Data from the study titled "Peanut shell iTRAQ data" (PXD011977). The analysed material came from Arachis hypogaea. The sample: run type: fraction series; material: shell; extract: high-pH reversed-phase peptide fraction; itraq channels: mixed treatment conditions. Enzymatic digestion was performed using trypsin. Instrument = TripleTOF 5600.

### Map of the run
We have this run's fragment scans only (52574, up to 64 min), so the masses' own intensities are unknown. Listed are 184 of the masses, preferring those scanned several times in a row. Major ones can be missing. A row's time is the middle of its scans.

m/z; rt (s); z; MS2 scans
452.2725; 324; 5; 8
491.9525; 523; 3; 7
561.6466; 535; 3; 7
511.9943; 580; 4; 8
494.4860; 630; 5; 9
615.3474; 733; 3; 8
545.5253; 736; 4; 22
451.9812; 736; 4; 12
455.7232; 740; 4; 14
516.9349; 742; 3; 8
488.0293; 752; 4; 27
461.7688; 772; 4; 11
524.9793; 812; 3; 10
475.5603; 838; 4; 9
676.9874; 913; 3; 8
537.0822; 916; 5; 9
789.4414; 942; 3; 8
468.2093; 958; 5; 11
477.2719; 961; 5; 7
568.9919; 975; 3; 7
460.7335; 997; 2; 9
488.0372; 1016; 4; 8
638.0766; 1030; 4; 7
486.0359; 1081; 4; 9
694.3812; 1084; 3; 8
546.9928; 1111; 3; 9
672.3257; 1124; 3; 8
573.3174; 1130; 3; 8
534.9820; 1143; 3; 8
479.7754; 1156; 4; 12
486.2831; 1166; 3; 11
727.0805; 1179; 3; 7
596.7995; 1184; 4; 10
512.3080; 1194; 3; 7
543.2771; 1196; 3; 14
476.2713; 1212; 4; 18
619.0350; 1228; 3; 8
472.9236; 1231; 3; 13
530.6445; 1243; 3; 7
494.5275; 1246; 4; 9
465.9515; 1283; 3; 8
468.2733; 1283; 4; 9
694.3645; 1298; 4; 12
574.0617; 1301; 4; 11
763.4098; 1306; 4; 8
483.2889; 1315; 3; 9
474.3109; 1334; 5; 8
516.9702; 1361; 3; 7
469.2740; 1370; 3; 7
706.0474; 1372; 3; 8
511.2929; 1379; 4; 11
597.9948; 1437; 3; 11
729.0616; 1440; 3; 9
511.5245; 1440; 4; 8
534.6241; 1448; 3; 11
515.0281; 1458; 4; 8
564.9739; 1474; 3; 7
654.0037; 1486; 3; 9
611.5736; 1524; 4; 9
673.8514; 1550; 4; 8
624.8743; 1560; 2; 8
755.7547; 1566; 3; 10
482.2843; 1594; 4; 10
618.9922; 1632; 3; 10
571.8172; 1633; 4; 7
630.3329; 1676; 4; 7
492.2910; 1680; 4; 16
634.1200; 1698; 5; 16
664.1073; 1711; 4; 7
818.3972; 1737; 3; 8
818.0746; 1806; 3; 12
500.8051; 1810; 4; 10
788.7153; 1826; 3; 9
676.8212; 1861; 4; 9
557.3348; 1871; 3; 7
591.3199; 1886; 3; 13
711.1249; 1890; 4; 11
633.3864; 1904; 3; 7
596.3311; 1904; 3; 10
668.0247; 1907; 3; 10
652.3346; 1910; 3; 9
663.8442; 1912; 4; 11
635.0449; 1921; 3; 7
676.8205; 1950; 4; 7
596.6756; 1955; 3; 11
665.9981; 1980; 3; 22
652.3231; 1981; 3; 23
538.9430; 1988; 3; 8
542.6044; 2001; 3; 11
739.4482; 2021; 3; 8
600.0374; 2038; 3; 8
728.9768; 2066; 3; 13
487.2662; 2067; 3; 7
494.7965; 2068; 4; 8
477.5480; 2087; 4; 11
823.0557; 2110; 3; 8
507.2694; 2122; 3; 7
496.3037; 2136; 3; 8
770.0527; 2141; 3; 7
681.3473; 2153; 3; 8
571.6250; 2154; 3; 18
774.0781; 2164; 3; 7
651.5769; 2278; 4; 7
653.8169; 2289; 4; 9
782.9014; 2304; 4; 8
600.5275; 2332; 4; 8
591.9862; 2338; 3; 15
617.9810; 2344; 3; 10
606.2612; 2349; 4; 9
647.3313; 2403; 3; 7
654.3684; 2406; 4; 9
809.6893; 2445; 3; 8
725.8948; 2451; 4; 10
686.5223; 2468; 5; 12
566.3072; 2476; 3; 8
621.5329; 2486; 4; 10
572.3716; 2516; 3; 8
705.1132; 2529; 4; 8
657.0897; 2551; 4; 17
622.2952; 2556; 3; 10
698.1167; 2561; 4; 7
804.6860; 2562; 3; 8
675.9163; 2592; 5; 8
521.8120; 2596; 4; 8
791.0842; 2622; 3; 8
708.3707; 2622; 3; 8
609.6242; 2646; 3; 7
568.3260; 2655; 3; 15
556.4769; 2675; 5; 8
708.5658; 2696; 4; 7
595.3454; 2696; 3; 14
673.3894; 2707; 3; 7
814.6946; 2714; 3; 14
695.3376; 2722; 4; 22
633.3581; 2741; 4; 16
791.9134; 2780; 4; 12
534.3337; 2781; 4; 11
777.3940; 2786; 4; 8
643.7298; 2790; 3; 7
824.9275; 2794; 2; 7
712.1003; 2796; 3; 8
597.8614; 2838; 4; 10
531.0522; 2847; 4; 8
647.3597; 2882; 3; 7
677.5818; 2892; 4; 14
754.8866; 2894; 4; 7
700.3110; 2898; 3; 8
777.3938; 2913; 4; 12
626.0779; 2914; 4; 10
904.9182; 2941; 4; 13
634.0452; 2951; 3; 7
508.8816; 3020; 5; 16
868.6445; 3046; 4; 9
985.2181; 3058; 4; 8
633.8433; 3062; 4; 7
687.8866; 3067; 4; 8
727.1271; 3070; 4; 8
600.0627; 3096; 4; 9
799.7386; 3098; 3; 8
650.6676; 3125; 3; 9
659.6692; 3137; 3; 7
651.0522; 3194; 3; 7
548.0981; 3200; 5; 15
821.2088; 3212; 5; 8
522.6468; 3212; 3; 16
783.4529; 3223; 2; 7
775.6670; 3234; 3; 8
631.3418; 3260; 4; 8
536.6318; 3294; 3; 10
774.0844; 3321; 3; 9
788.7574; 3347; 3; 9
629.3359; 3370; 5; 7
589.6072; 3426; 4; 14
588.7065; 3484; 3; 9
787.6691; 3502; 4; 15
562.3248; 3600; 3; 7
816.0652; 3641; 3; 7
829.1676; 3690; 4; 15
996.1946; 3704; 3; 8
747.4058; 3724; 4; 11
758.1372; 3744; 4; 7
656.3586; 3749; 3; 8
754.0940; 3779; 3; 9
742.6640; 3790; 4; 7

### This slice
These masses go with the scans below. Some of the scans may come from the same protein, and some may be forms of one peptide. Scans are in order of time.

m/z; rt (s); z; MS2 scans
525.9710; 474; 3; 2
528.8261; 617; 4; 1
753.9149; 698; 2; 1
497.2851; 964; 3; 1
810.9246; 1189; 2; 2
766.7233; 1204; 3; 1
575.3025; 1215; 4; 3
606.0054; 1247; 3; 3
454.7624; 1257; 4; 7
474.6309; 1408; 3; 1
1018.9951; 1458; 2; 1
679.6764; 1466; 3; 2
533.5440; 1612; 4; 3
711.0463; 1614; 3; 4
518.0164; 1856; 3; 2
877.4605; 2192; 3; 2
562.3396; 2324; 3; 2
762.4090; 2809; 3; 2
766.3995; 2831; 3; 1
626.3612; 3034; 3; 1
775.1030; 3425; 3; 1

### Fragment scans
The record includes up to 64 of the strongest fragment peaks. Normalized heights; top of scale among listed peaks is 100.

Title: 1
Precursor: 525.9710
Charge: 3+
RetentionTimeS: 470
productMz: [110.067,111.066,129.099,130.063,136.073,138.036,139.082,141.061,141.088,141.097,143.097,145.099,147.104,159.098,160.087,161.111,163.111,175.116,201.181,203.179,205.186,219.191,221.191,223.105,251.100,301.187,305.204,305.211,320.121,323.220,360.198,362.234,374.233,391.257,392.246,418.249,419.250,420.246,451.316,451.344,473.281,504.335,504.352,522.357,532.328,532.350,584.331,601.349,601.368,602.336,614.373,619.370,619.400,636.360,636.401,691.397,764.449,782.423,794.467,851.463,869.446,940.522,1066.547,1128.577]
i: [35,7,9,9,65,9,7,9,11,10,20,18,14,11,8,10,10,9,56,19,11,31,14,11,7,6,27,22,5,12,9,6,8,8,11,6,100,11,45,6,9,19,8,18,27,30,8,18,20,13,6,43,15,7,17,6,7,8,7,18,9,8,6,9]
Best candidate: (itraq8)-NISYSANAK(itraq8) (fairly high)
Protein: DNA repair RAD52-like protein (Ahy_A03g015877, A0A445E1Q3)
Interpreted peaks: immonium Y (136.07), whole tag (305.21), a1 (391.26), b1 (419.25), y1 (451.32), a2 (504.35), y2 (522.36), b2 (532.35), b3-H2O (601.37), b3-NH3 (602.34), b3 (619.37), y3 (636.40), b4 (782.42), y5 (794.47), b5-H2O (851.46), b6 (940.52)

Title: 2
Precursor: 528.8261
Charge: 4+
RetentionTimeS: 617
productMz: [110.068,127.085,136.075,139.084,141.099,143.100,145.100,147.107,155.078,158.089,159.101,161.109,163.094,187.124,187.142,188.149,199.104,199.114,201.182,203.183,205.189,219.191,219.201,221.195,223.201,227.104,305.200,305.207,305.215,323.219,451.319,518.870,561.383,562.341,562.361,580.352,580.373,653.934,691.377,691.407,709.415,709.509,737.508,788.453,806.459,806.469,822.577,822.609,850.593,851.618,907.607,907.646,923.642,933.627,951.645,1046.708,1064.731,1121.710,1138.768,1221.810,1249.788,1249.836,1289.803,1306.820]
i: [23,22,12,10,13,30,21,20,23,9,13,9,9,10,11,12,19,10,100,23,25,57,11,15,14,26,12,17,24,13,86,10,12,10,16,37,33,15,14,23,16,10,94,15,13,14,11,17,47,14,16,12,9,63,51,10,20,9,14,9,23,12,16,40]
Best candidate: (itraq8)-K(itraq8)ITIGQGPEEK(itraq8) (high)
Protein: Formate--tetrahydrofolate ligase (Ahy_A09g041768, A0A445BDW2)
Interpreted peaks: int. PE (227.10), whole tag (305.22), y1 (451.32), b5^2 (561.38), y2-H2O (562.34), y2 (580.35), y3 (709.42), a1 (709.51), b1 (737.51), y4-H2O (788.45), y4 (806.46), a2 (822.61), b2 (850.59), a3 (923.64), b3-H2O (933.63), b3 (951.65), b4-H2O (1046.71), b4 (1064.73), a6 (1221.81), b6 (1249.79), b7-NH3 (1289.80), b7 (1306.82)

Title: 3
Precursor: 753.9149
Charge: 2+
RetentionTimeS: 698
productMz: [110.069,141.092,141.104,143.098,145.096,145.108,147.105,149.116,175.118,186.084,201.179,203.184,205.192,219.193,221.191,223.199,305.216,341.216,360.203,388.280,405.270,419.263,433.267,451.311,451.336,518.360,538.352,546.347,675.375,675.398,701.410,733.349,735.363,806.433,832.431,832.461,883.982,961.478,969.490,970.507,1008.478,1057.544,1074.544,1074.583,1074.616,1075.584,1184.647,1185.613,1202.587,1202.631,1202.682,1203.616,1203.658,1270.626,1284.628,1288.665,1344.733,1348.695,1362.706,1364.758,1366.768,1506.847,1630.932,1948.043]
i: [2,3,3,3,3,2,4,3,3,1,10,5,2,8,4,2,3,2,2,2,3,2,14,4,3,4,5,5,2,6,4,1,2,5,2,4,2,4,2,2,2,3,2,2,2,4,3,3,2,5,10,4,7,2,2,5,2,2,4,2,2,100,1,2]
Best candidate: (itraq8)-QIEMYSK(itraq8) (high)
Protein: Formate--tetrahydrofolate ligase (Ahy_A09g041768, A0A445BDW2)
Interpreted peaks: a1 (405.27), b1 (433.27), y1 (451.31), a2 (518.36), y2 (538.35), b2 (546.35), b3 (675.40), y3 (701.41), b4 (806.43), y4 (832.46), y5 (961.48), b5 (969.49), y6-NH3 (1057.54), y6 (1074.58)

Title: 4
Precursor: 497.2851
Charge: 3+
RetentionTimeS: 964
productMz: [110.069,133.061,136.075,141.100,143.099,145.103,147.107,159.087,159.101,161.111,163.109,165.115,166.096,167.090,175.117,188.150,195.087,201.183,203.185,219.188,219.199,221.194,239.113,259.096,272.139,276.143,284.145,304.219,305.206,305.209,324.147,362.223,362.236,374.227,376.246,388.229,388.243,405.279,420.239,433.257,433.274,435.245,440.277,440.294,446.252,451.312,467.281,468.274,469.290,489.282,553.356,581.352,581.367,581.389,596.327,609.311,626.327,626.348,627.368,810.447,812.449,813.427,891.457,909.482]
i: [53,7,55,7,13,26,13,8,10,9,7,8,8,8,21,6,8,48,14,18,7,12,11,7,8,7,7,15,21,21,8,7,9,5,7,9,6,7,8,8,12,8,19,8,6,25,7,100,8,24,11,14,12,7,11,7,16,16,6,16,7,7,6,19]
Best candidate: (itraq8)-YIPWHTVNR (high)
Protein: DNA repair RAD52-like protein (Ahy_A03g015877, A0A445E1Q3)
Interpreted peaks: immonium H (110.07), immonium Y (136.08), y1 (175.12), y2-NH3 (272.14), y3 (388.23), a1 (440.28), b1 (468.27), y4 (489.28), a2 (553.36), b2 (581.37), y5-NH3 (609.31), y5 (626.33), y7-H2O (891.46), y7 (909.48)

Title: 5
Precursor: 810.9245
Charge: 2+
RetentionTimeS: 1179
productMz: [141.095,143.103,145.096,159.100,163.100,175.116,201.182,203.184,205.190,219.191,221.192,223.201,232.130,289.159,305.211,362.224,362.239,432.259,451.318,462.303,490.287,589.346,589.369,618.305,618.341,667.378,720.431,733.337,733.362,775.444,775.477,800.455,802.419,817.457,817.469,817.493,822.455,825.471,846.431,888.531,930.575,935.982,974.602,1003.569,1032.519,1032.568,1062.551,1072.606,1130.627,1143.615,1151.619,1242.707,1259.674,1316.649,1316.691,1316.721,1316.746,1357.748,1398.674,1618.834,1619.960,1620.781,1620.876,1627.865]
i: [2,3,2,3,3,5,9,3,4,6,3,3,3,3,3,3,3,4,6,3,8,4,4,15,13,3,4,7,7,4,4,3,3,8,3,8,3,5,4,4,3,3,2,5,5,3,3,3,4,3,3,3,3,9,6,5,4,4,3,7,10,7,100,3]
Best candidate: (itraq8)-GQVWLN(deam)GQ(deam)SLGR (low); (itraq8)-GQVWIN(deam)GQ(deam)SIGR (low)
Leucine and isoleucine cannot be told apart here.
Protein: Beta-galactosidase (Ahy_A06g026284, A0A445CK23)
Interpreted peaks (best match): y1 (175.12), b1 (362.24), y4 (432.26), a2 (462.30), b2 (490.29), b3 (589.37), y7 (733.34), b4 (775.44), precursor-NH3^2 (802.42), y8 (846.43), b5 (888.53), b6 (1003.57), y9 (1032.52), precursor (1620.88)

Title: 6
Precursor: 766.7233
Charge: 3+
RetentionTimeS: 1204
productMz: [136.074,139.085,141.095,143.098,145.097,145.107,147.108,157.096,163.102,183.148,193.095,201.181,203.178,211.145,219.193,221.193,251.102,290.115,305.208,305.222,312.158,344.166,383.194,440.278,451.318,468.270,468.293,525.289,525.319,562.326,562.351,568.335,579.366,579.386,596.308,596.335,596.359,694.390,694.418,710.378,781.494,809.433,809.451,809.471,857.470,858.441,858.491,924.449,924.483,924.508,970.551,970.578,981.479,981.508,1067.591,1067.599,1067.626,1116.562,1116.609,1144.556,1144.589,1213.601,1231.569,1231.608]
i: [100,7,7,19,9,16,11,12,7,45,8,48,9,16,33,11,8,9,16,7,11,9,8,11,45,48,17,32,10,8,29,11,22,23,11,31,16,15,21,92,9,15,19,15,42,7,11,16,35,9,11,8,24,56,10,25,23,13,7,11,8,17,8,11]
Best candidate: (itraq8)-YGANVDGYSPIYDQK(itraq8) (high)
Protein: Photosystem II 10 kDa polypeptide, chloroplastic (Q2PXN6)
Interpreted peaks: immonium Y (136.07), int. PI-CO (183.15), int. PI (211.15), int. YS (251.10), a1 (440.28), y1 (451.32), b1 (468.27), b2 (525.29), y2-NH3 (562.35), a3 (568.34), y2 (579.39), b3 (596.34), y3 (694.39), b4 (710.38), b5 (809.45), y4 (857.47), b6 (924.48), y5 (970.55), b7 (981.51), y6 (1067.60), a8 (1116.56), b8 (1144.56), b9-H2O (1213.60), b9 (1231.61)

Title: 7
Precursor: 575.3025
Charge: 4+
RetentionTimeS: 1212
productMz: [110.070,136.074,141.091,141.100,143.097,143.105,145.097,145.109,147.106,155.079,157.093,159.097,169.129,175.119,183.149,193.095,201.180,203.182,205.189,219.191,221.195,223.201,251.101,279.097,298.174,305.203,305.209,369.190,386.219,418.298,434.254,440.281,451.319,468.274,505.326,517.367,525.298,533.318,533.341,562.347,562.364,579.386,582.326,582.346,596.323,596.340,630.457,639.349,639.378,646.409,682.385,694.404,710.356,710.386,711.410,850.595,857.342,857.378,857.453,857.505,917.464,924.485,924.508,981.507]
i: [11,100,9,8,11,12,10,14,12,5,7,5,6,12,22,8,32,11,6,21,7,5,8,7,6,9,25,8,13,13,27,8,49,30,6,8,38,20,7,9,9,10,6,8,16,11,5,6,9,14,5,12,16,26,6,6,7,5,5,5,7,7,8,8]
The same neutral mass as scan 6, in a different charge state and at about the same time. Recurring here: that scan's b3, b4, b6, b7, y1, y2, y3 and y4.
Best candidate: (itraq8)-YGANVDGYSPIYDQK(itraq8) (high)
Protein: Photosystem II 10 kDa polypeptide, chloroplastic (Q2PXN6)
Interpreted peaks: immonium Y (136.07), a1 (440.28), y1 (451.32), b1 (468.27), b2 (525.30), y2-NH3 (562.35), y2 (579.39), b3 (596.34), a4 (682.39), y3 (694.40), b4 (710.39), y4 (857.45), b6 (924.49), b7 (981.51)

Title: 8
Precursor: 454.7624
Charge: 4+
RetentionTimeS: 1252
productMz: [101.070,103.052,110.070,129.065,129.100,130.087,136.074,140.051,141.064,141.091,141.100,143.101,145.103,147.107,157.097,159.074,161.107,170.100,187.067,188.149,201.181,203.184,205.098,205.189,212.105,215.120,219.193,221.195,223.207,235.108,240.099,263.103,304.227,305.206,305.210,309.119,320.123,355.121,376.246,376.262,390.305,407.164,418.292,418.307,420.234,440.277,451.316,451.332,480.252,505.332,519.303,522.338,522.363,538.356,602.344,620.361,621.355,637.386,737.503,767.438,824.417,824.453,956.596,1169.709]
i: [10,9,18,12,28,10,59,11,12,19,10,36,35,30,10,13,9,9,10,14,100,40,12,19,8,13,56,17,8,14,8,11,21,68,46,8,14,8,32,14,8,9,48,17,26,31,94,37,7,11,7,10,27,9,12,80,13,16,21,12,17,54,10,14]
Best candidate: (itraq8)-LSDFGVQGADAK(itraq8) (high)
Protein: monodehydroascorbate reductase (NADH) (Ahy_A02g005596, A0A445E7N6)
Interpreted peaks: a1 (390.31), b1 (418.29), y1 (451.32), b2 (505.33), y2 (522.36), b3-H2O (602.34), b3 (620.36), y3 (637.39), b4 (767.44), b5 (824.45)

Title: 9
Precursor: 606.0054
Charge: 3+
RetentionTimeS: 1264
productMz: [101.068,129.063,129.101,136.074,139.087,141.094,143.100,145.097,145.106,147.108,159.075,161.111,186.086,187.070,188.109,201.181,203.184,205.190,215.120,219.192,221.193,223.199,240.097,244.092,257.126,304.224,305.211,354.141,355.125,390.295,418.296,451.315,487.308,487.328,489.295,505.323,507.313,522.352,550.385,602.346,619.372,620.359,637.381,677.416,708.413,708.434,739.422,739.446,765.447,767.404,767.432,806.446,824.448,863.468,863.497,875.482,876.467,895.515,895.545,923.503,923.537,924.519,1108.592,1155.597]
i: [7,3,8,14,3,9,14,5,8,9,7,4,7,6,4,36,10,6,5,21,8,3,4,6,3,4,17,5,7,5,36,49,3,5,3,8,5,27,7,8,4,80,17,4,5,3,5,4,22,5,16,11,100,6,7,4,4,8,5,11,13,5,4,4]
The same neutral mass as scan 8, in a different charge state and at about the same time. Shared peaks include scan 8's b1, b2, b3, b4, b5, y1, y2 and y3.
Best candidate: (itraq8)-LSDFGVQGADAK(itraq8) (high)
Protein: monodehydroascorbate reductase (NADH) (Ahy_A02g005596, A0A445E7N6)
Interpreted peaks: int. AD-CO (159.08), int. QG (186.09), int. AD (187.07), int. GAD (244.09), int. QGA (257.13), whole tag (305.21), a1 (390.30), b1 (418.30), y1 (451.32), b2 (505.32), y2 (522.35), b3-H2O (602.35), y3-H2O (619.37), b3 (620.36), y3 (637.38), y4 (708.41), y5 (765.45), b4 (767.43), b5-H2O (806.45), b5 (824.45), y6-H2O (875.48), y6-NH3 (876.47), a6 (895.52), b6 (923.50), b8 (1108.59)

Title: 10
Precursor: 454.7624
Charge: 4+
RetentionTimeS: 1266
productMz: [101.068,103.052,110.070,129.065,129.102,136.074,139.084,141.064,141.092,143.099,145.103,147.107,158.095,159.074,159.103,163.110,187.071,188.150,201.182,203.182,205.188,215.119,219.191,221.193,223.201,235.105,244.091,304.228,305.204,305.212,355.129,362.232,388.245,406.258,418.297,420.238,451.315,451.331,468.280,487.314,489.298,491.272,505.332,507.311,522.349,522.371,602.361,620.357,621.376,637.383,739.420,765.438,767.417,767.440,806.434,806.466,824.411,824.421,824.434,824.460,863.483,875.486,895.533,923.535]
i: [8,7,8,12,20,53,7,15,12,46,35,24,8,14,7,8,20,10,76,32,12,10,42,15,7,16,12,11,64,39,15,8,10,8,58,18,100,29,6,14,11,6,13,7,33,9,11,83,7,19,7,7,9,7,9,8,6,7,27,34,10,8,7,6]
Same precursor as scan 8 and at about the same time. Recurring here: that scan's b1, b2, b3, b5, y1 and y3.
Best candidate: (itraq8)-LSDFGVQGADAK(itraq8) (high)
Protein: monodehydroascorbate reductase (NADH) (Ahy_A02g005596, A0A445E7N6)
Interpreted peaks: int. GAD (244.09), whole tag (305.21), b1 (418.30), y1 (451.32), b2-H2O (487.31), b2 (505.33), y2 (522.35), b3 (620.36), y3 (637.38), y5 (765.44), b4 (767.42), b5-H2O (806.43), b5 (824.43), y6-H2O (875.49)

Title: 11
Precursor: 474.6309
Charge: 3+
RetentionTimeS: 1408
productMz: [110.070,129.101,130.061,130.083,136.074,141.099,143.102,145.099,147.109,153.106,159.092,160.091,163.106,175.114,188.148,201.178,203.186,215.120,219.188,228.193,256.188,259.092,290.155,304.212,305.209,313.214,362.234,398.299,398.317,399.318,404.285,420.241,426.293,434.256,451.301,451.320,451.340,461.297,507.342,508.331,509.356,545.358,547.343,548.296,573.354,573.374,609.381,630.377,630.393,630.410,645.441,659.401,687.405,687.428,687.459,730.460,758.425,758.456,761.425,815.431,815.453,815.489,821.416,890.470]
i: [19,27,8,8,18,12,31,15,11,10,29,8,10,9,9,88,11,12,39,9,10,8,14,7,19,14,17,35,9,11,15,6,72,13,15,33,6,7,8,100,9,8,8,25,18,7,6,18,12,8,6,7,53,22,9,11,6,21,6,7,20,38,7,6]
Best candidate: (itraq8)-DPIGAGRK(itraq8) (medium)
Protein: ARID domain-containing protein (Ahy_A04g018168, A0A445DD20), if the peptide is right
Interpreted peaks: y2^2 (304.21), b1 (420.24), y1 (451.32), b3 (630.38), a4 (659.40), b4 (687.41), b5 (758.43), b6 (815.45)

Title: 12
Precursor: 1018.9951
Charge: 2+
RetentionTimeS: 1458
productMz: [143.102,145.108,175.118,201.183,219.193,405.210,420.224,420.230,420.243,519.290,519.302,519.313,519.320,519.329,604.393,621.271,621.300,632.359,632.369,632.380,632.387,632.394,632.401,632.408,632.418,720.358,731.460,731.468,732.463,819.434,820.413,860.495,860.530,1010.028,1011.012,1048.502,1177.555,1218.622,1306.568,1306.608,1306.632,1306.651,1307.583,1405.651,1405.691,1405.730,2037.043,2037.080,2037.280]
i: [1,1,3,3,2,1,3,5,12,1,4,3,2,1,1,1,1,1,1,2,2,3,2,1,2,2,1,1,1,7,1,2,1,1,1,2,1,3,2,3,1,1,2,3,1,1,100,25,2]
Best candidate: (itraq8)-DVLVEENDVVSETER (high)
Protein: aspartate kinase (Ahy_A06g029498, A0A445CTJ3)
Interpreted peaks: y1 (175.12), y3 (405.21), b1 (420.24), b2 (519.31), a3 (604.39), b3 (632.39), y6 (720.36), b4 (731.46), y7 (819.43), b5 (860.50), precursor-H2O^2 (1010.03), y9 (1048.50), y10 (1177.56), b8 (1218.62), y11 (1306.57), y12 (1405.65), precursor (2037.04)

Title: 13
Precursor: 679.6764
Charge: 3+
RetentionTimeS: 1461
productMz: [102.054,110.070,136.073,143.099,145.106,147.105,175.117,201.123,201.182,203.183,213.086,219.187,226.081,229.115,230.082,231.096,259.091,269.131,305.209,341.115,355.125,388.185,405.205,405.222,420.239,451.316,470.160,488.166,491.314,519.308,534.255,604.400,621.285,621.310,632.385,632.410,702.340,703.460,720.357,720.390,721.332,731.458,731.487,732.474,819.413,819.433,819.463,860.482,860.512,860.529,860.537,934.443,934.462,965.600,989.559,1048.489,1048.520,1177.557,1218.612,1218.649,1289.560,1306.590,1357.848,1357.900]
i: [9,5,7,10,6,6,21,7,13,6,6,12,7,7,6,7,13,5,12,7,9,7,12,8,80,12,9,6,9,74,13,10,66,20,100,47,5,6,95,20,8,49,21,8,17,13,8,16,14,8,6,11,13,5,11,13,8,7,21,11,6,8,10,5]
Same neutral mass as scan 12, in a different charge state and at about the same time. The peaks in common include scan 12's b4, b5, b8, y1, y3, y6, y9 and y11.
Best candidate: (itraq8)-DVLVEENDVVSETER (high)
Protein: aspartate kinase (Ahy_A06g029498, A0A445CTJ3)
Interpreted peaks: immonium E (102.05), y1 (175.12), int. ET-H2O (213.09), int. ET (231.10), int. EE (259.09), whole tag (305.21), y3-NH3 (388.19), y3 (405.21), b1 (420.24), a2 (491.31), b2 (519.31), y4 (534.26), a3 (604.40), y5 (621.29), b3 (632.39), y6-H2O (702.34), a4 (703.46), y6 (720.36), b4 (731.46), y7 (819.41), b5 (860.51), y8 (934.44), b6 (989.56), y9 (1048.49), b8 (1218.61), y11-NH3 (1289.56), y11 (1306.59)

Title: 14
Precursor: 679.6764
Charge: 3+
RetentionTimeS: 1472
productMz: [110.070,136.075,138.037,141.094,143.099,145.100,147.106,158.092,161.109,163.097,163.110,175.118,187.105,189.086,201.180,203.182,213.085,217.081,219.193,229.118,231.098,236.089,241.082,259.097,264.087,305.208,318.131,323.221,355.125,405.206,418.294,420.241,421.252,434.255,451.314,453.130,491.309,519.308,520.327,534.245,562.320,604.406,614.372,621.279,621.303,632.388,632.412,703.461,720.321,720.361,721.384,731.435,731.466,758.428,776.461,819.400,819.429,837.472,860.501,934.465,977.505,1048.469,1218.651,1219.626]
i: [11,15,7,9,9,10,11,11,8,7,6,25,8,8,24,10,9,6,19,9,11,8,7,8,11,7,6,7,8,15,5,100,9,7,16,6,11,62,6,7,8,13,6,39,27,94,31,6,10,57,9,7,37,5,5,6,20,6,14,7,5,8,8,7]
Same precursor as scan 13 and at about the same time. The peaks in common include that scan's b4, b5, y1, y3, y4, y5, y6 and y7.
Best candidate: (itraq8)-DVLVEENDVVSETER (high)
Protein: aspartate kinase (Ahy_A06g029498, A0A445CTJ3)
Interpreted peaks: y1-NH3 (158.09), y1 (175.12), int. SE-CO (189.09), int. ET-H2O (213.09), int. SE (217.08), int. VE (229.12), int. ET (231.10), int. SET (318.13), y3 (405.21), b1 (420.24), a2 (491.31), b2 (519.31), y4 (534.25), a3 (604.41), b3-H2O (614.37), y5 (621.28), b3 (632.39), a4 (703.46), y6 (720.36), b4 (731.47), y7 (819.43), b5 (860.50), y8 (934.47)

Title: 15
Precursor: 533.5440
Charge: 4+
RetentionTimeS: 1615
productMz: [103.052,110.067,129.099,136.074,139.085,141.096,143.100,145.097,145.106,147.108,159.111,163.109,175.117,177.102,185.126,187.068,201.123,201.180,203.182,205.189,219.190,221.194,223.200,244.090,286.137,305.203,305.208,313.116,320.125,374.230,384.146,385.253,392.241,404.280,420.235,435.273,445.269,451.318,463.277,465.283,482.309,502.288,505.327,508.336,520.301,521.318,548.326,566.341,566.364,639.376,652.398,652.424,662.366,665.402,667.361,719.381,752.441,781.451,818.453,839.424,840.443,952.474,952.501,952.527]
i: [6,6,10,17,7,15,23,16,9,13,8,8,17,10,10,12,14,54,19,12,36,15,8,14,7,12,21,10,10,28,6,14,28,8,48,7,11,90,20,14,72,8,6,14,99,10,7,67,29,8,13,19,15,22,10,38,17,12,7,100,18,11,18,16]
Best candidate: (itraq8)-SAGFGDILADQSVDK(itraq8) (high)
Protein: 6-phosphogluconate dehydrogenase, decarboxylating (Ahy_A04g017421, A0A445DAZ1)
Interpreted peaks: int. GDI (286.14), whole tag (305.21), b1 (392.24), b2-H2O (445.27), y1 (451.32), b2 (463.28), b3-H2O (502.29), b3 (520.30), y2-H2O (548.33), y2 (566.34), a4 (639.38), y3 (665.40), b4 (667.36), y4 (752.44), b6 (839.42), b7 (952.50)

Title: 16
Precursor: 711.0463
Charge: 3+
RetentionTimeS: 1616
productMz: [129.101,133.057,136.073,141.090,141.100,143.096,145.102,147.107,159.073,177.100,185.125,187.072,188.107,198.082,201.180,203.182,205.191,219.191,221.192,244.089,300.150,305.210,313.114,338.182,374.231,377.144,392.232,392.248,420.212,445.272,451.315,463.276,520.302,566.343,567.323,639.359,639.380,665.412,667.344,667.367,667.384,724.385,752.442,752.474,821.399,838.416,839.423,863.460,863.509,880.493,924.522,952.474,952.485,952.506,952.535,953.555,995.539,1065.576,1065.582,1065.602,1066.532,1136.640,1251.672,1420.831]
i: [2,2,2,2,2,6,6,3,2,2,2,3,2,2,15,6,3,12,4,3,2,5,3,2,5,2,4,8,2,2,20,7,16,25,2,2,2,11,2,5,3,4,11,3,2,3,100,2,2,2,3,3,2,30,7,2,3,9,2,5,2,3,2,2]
Same neutral mass as scan 15, in a different charge state and at about the same time. The peaks in common include scan 15's b3, b4, b6, b7, y1, y2, y3 and y4.
Best candidate: (itraq8)-SAGFGDILADQSVDK(itraq8) (high)
Protein: 6-phosphogluconate dehydrogenase, decarboxylating (Ahy_A04g017421, A0A445DAZ1)
Interpreted peaks: int. AD (187.07), whole tag (305.21), int. GFGD (377.14), b1 (392.25), b2-H2O (445.27), y1 (451.32), b2 (463.28), b3 (520.30), y2 (566.34), y3 (665.41), b4 (667.37), b5 (724.39), y4 (752.44), b6-H2O (821.40), b6 (839.42), y5 (880.49), b7 (952.51), y6 (995.54), b8 (1065.58), b9 (1136.64), b10 (1251.67)

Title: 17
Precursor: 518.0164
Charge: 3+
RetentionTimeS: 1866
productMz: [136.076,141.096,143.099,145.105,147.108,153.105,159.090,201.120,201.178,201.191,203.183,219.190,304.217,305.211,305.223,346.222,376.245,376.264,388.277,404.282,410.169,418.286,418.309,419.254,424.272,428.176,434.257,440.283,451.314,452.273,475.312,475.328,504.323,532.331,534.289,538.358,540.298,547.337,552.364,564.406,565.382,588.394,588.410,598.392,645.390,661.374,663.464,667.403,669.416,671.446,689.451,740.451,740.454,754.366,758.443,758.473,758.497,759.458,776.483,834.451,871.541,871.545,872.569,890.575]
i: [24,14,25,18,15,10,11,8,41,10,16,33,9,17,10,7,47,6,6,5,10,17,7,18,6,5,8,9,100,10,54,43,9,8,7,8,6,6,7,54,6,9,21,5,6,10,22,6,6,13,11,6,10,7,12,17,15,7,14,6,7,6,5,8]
Best candidate: (itraq8)-AVLTSIVLK(itraq8) (high)
Protein: aspartate kinase (Ahy_A06g029498, A0A445CTJ3)
Interpreted peaks: whole tag (305.21), b1 (376.25), y1 (451.31), b2 (475.31), y2 (564.41), b3 (588.41), y3 (663.46), b4-H2O (671.45), b4 (689.45), b5-H2O (758.47), b5 (776.48), b6-H2O (871.55)

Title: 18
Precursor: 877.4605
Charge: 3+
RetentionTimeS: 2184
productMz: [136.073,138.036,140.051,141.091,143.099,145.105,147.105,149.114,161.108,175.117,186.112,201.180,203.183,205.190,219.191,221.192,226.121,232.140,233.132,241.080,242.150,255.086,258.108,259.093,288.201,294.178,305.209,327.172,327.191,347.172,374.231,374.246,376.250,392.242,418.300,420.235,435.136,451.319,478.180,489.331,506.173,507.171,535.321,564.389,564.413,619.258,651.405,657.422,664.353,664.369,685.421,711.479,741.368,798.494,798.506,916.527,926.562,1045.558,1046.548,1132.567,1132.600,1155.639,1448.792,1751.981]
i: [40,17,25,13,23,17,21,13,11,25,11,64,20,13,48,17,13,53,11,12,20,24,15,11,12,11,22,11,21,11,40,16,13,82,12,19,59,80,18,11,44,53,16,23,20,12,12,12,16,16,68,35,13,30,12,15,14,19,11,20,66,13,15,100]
Best candidate: (itraq8)-SPPVLQEVGYTDDDVFIK(itraq8) (fairly high)
Protein: signal peptidase I (Ahy_A03g014392, A0A445DXM4)
Interpreted peaks: immonium Y (136.07), b1 (392.24), y1 (451.32), y2 (564.41), a4 (657.42), int. PPVLQE (664.37), b4 (685.42), y3 (711.48), b5 (798.51), b6 (926.56), y7 (1155.64)

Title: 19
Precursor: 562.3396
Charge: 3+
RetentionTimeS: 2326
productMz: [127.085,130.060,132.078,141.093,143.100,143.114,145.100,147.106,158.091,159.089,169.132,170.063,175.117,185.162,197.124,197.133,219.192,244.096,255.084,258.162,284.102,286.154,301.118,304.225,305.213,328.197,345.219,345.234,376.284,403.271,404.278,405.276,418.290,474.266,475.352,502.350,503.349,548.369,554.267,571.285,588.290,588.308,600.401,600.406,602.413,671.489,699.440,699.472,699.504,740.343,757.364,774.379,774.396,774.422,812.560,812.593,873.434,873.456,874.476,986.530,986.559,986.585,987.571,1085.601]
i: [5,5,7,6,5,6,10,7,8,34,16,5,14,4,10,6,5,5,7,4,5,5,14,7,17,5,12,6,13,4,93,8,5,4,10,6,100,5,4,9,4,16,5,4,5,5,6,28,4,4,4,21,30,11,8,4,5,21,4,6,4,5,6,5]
Best candidate: (itraq8)-VVPVIVWNEGLR (high)
Protein: N-acetyltransferase domain-containing protein (Ahy_A08g038253, A0A445BSY9)
Interpreted peaks: y1-NH3 (158.09), immonium W (159.09), y1 (175.12), int. VW (286.15), whole tag (305.21), y3-NH3 (328.20), y3 (345.22), a1 (376.28), b1 (404.28), y4 (474.27), a2 (475.35), b2 (503.35), y5-NH3 (571.29), y5 (588.31), b3 (600.40), b4 (699.47), y6-NH3 (757.36), y6 (774.40), b5 (812.56), y7 (873.46), y8 (986.53), y9 (1085.60)

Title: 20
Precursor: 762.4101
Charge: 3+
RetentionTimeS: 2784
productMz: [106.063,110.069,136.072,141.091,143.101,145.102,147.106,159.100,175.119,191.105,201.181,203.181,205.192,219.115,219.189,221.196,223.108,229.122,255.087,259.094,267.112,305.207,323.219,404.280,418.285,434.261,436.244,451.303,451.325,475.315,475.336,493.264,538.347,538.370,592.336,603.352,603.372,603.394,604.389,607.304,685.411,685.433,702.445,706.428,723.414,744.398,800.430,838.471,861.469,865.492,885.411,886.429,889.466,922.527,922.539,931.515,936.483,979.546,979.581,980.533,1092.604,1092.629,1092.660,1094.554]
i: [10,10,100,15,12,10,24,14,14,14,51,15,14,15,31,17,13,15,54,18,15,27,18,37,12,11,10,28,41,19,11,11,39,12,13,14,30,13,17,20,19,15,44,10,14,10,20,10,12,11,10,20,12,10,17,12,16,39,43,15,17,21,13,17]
Best candidate: (itraq8)-VAQVYGGLVYMDFSK(itraq8) (high)
Protein: glucuronokinase (Ahy_A05g023529, A0A445D481)
Interpreted peaks: immonium Y (136.07), b1 (404.28), y1 (451.33), b2 (475.32), y2 (538.35), b3 (603.37), y3 (685.41), b4 (702.45), y4 (800.43), b5 (865.49), b6 (922.53), b7 (979.55), b8 (1092.63), y6 (1094.55)

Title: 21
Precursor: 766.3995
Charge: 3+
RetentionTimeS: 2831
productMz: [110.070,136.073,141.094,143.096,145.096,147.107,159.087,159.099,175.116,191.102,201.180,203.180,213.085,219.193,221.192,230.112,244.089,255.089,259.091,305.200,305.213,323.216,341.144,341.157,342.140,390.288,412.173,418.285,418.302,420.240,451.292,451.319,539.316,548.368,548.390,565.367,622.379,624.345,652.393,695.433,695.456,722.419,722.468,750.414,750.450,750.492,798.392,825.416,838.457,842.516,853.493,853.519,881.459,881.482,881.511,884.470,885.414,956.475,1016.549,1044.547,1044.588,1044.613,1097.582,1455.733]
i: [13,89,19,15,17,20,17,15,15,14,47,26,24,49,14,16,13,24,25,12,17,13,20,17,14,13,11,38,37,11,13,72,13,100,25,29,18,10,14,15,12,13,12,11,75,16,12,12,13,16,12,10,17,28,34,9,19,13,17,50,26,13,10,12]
Best candidate: (itraq8)-LFGQMYPDQAFFPK(itraq8) (high)
Protein: RWP-RK domain-containing protein (Ahy_Scaffold1g107205, A0A444WV06)
Interpreted peaks: immonium Y (136.07), whole tag (305.21), int. PDQ (341.14), b1 (418.30), y1 (451.32), y2 (548.37), b2 (565.37), b3 (622.38), y3 (695.43), b4 (750.45), y4 (842.52), a5 (853.49), b5 (881.48), a6 (1016.55), b6 (1044.55), b10 (1455.73)

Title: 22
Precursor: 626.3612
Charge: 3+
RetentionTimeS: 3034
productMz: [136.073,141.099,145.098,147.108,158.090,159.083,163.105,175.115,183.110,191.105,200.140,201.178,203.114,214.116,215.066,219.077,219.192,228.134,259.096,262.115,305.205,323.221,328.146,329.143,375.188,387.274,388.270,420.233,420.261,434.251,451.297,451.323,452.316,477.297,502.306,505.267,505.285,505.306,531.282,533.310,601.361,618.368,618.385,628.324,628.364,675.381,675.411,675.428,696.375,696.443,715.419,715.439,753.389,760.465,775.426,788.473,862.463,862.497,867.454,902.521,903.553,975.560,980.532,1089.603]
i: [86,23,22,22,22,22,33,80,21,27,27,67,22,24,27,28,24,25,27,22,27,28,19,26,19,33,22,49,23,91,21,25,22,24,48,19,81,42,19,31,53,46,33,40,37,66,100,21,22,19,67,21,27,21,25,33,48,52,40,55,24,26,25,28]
Best candidate: (itraq8)-EALGLNLFNVDVIR (high)
Protein: Inositol-tetrakisphosphate 1-kinase (Ahy_A01g001989, A0A445EPW6)
Interpreted peaks: y1-NH3 (158.09), int. NVD (329.14), y3 (387.27), b1 (434.25), a2 (477.30), y4 (502.31), b2 (505.29), y5 (601.36), b3 (618.37), b4 (675.41), y6 (715.42), b5 (788.47), y7 (862.46), b6 (902.52), y8 (975.56), y9 (1089.60)

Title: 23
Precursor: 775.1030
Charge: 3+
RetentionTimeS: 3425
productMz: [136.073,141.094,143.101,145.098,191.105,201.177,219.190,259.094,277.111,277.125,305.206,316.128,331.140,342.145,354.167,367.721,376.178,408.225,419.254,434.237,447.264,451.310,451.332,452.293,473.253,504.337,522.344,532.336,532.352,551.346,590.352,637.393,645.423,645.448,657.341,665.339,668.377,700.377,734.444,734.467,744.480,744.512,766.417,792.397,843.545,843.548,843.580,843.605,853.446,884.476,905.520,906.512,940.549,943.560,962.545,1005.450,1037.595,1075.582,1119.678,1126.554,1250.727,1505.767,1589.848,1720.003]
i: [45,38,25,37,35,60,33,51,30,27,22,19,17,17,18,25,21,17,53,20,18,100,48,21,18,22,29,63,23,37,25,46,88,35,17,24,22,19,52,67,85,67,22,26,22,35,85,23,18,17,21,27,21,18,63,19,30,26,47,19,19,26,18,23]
Best candidate: (itraq8)-NLIVVFEELGGNPWK(itraq8) (high)
Protein: Beta-galactosidase (Ahy_A06g026284, A0A445CK23)
Interpreted peaks: y3^2 (367.72), b1 (419.25), y1 (451.31), y6-NH3^2 (473.25), a2 (504.34), b2 (532.34), y2 (637.39), b3 (645.42), y3 (734.44), b4 (744.48), b5 (843.55), y5 (905.52), y6 (962.55), b7 (1119.68), b12 (1589.85)

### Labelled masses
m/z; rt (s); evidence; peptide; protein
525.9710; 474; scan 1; (itraq8)-NISYSANAK(itraq8); DNA repair RAD52-like protein (A0A445E1Q3)
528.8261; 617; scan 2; (itraq8)-K(itraq8)ITIGQGPEEK(itraq8); Formate--tetrahydrofolate ligase (A0A445BDW2)
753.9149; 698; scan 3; (itraq8)-QIEMYSK(itraq8); Formate--tetrahydrofolate ligase (A0A445BDW2)
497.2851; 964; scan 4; (itraq8)-YIPWHTVNR; DNA repair RAD52-like protein (A0A445E1Q3)
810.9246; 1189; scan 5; (itraq8)-GQVWLN(deam)GQ(deam)SLGR (I or L uncertain); Beta-galactosidase (A0A445CK23)
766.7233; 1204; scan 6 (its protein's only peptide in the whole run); (itraq8)-YGANVDGYSPIYDQK(itraq8); Photosystem II 10 kDa polypeptide, chloroplastic (Q2PXN6) (rests on one peptide)
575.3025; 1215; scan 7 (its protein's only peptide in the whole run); (itraq8)-YGANVDGYSPIYDQK(itraq8); Photosystem II 10 kDa polypeptide, chloroplastic (Q2PXN6) (rests on one peptide)
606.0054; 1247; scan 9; (itraq8)-LSDFGVQGADAK(itraq8); monodehydroascorbate reductase (NADH) (A0A445E7N6)
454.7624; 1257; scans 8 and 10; (itraq8)-LSDFGVQGADAK(itraq8); monodehydroascorbate reductase (NADH) (A0A445E7N6)
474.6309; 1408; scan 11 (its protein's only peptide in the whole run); (itraq8)-DPIGAGRK(itraq8) (uncertain); ARID domain-containing protein (A0A445DD20), if the peptide is right (rests on one peptide)
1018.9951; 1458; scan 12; (itraq8)-DVLVEENDVVSETER; aspartate kinase (A0A445CTJ3)
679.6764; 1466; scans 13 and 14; (itraq8)-DVLVEENDVVSETER; aspartate kinase (A0A445CTJ3)
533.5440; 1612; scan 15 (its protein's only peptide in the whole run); (itraq8)-SAGFGDILADQSVDK(itraq8); 6-phosphogluconate dehydrogenase, decarboxylating (A0A445DAZ1) (rests on one peptide)
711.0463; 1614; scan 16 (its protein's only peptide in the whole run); (itraq8)-SAGFGDILADQSVDK(itraq8); 6-phosphogluconate dehydrogenase, decarboxylating (A0A445DAZ1) (rests on one peptide)
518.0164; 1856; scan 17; (itraq8)-AVLTSIVLK(itraq8); aspartate kinase (A0A445CTJ3)
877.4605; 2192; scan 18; (itraq8)-SPPVLQEVGYTDDDVFIK(itraq8); signal peptidase I (A0A445DXM4)
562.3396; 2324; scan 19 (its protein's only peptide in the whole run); (itraq8)-VVPVIVWNEGLR; N-acetyltransferase domain-containing protein (A0A445BSY9) (rests on one peptide)
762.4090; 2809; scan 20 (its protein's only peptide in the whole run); (itraq8)-VAQVYGGLVYMDFSK(itraq8); glucuronokinase (A0A445D481) (rests on one peptide)
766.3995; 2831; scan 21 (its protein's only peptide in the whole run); (itraq8)-LFGQMYPDQAFFPK(itraq8); RWP-RK domain-containing protein (A0A444WV06) (rests on one peptide)
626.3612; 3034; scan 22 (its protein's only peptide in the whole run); (itraq8)-EALGLNLFNVDVIR; Inositol-tetrakisphosphate 1-kinase (A0A445EPW6) (rests on one peptide)
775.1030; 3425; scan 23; (itraq8)-NLIVVFEELGGNPWK(itraq8); Beta-galactosidase (A0A445CK23)

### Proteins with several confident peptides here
- Scans 1 and 4: 2 peptides of DNA repair RAD52-like protein (Ahy_A03g015877, A0A445E1Q3). These scans cover residues 102-110 and 125-133 of its 196 residues.
- Scans 2 and 3: 2 peptides of Formate--tetrahydrofolate ligase (Ahy_A09g041768, A0A445BDW2). These scans cover residues 244-254 and 549-555 of its 636 residues.
- Scans 5 and 23: 2 peptides of Beta-galactosidase (Ahy_A06g026284, A0A445CK23). These scans cover residues 646-657 and 705-719 of its 728 residues.
- Scans 12, 13, 14 and 17: 2 peptides of aspartate kinase (Ahy_A06g029498, A0A445CTJ3). These scans cover residues 73-87 and 392-400 of its 571 residues.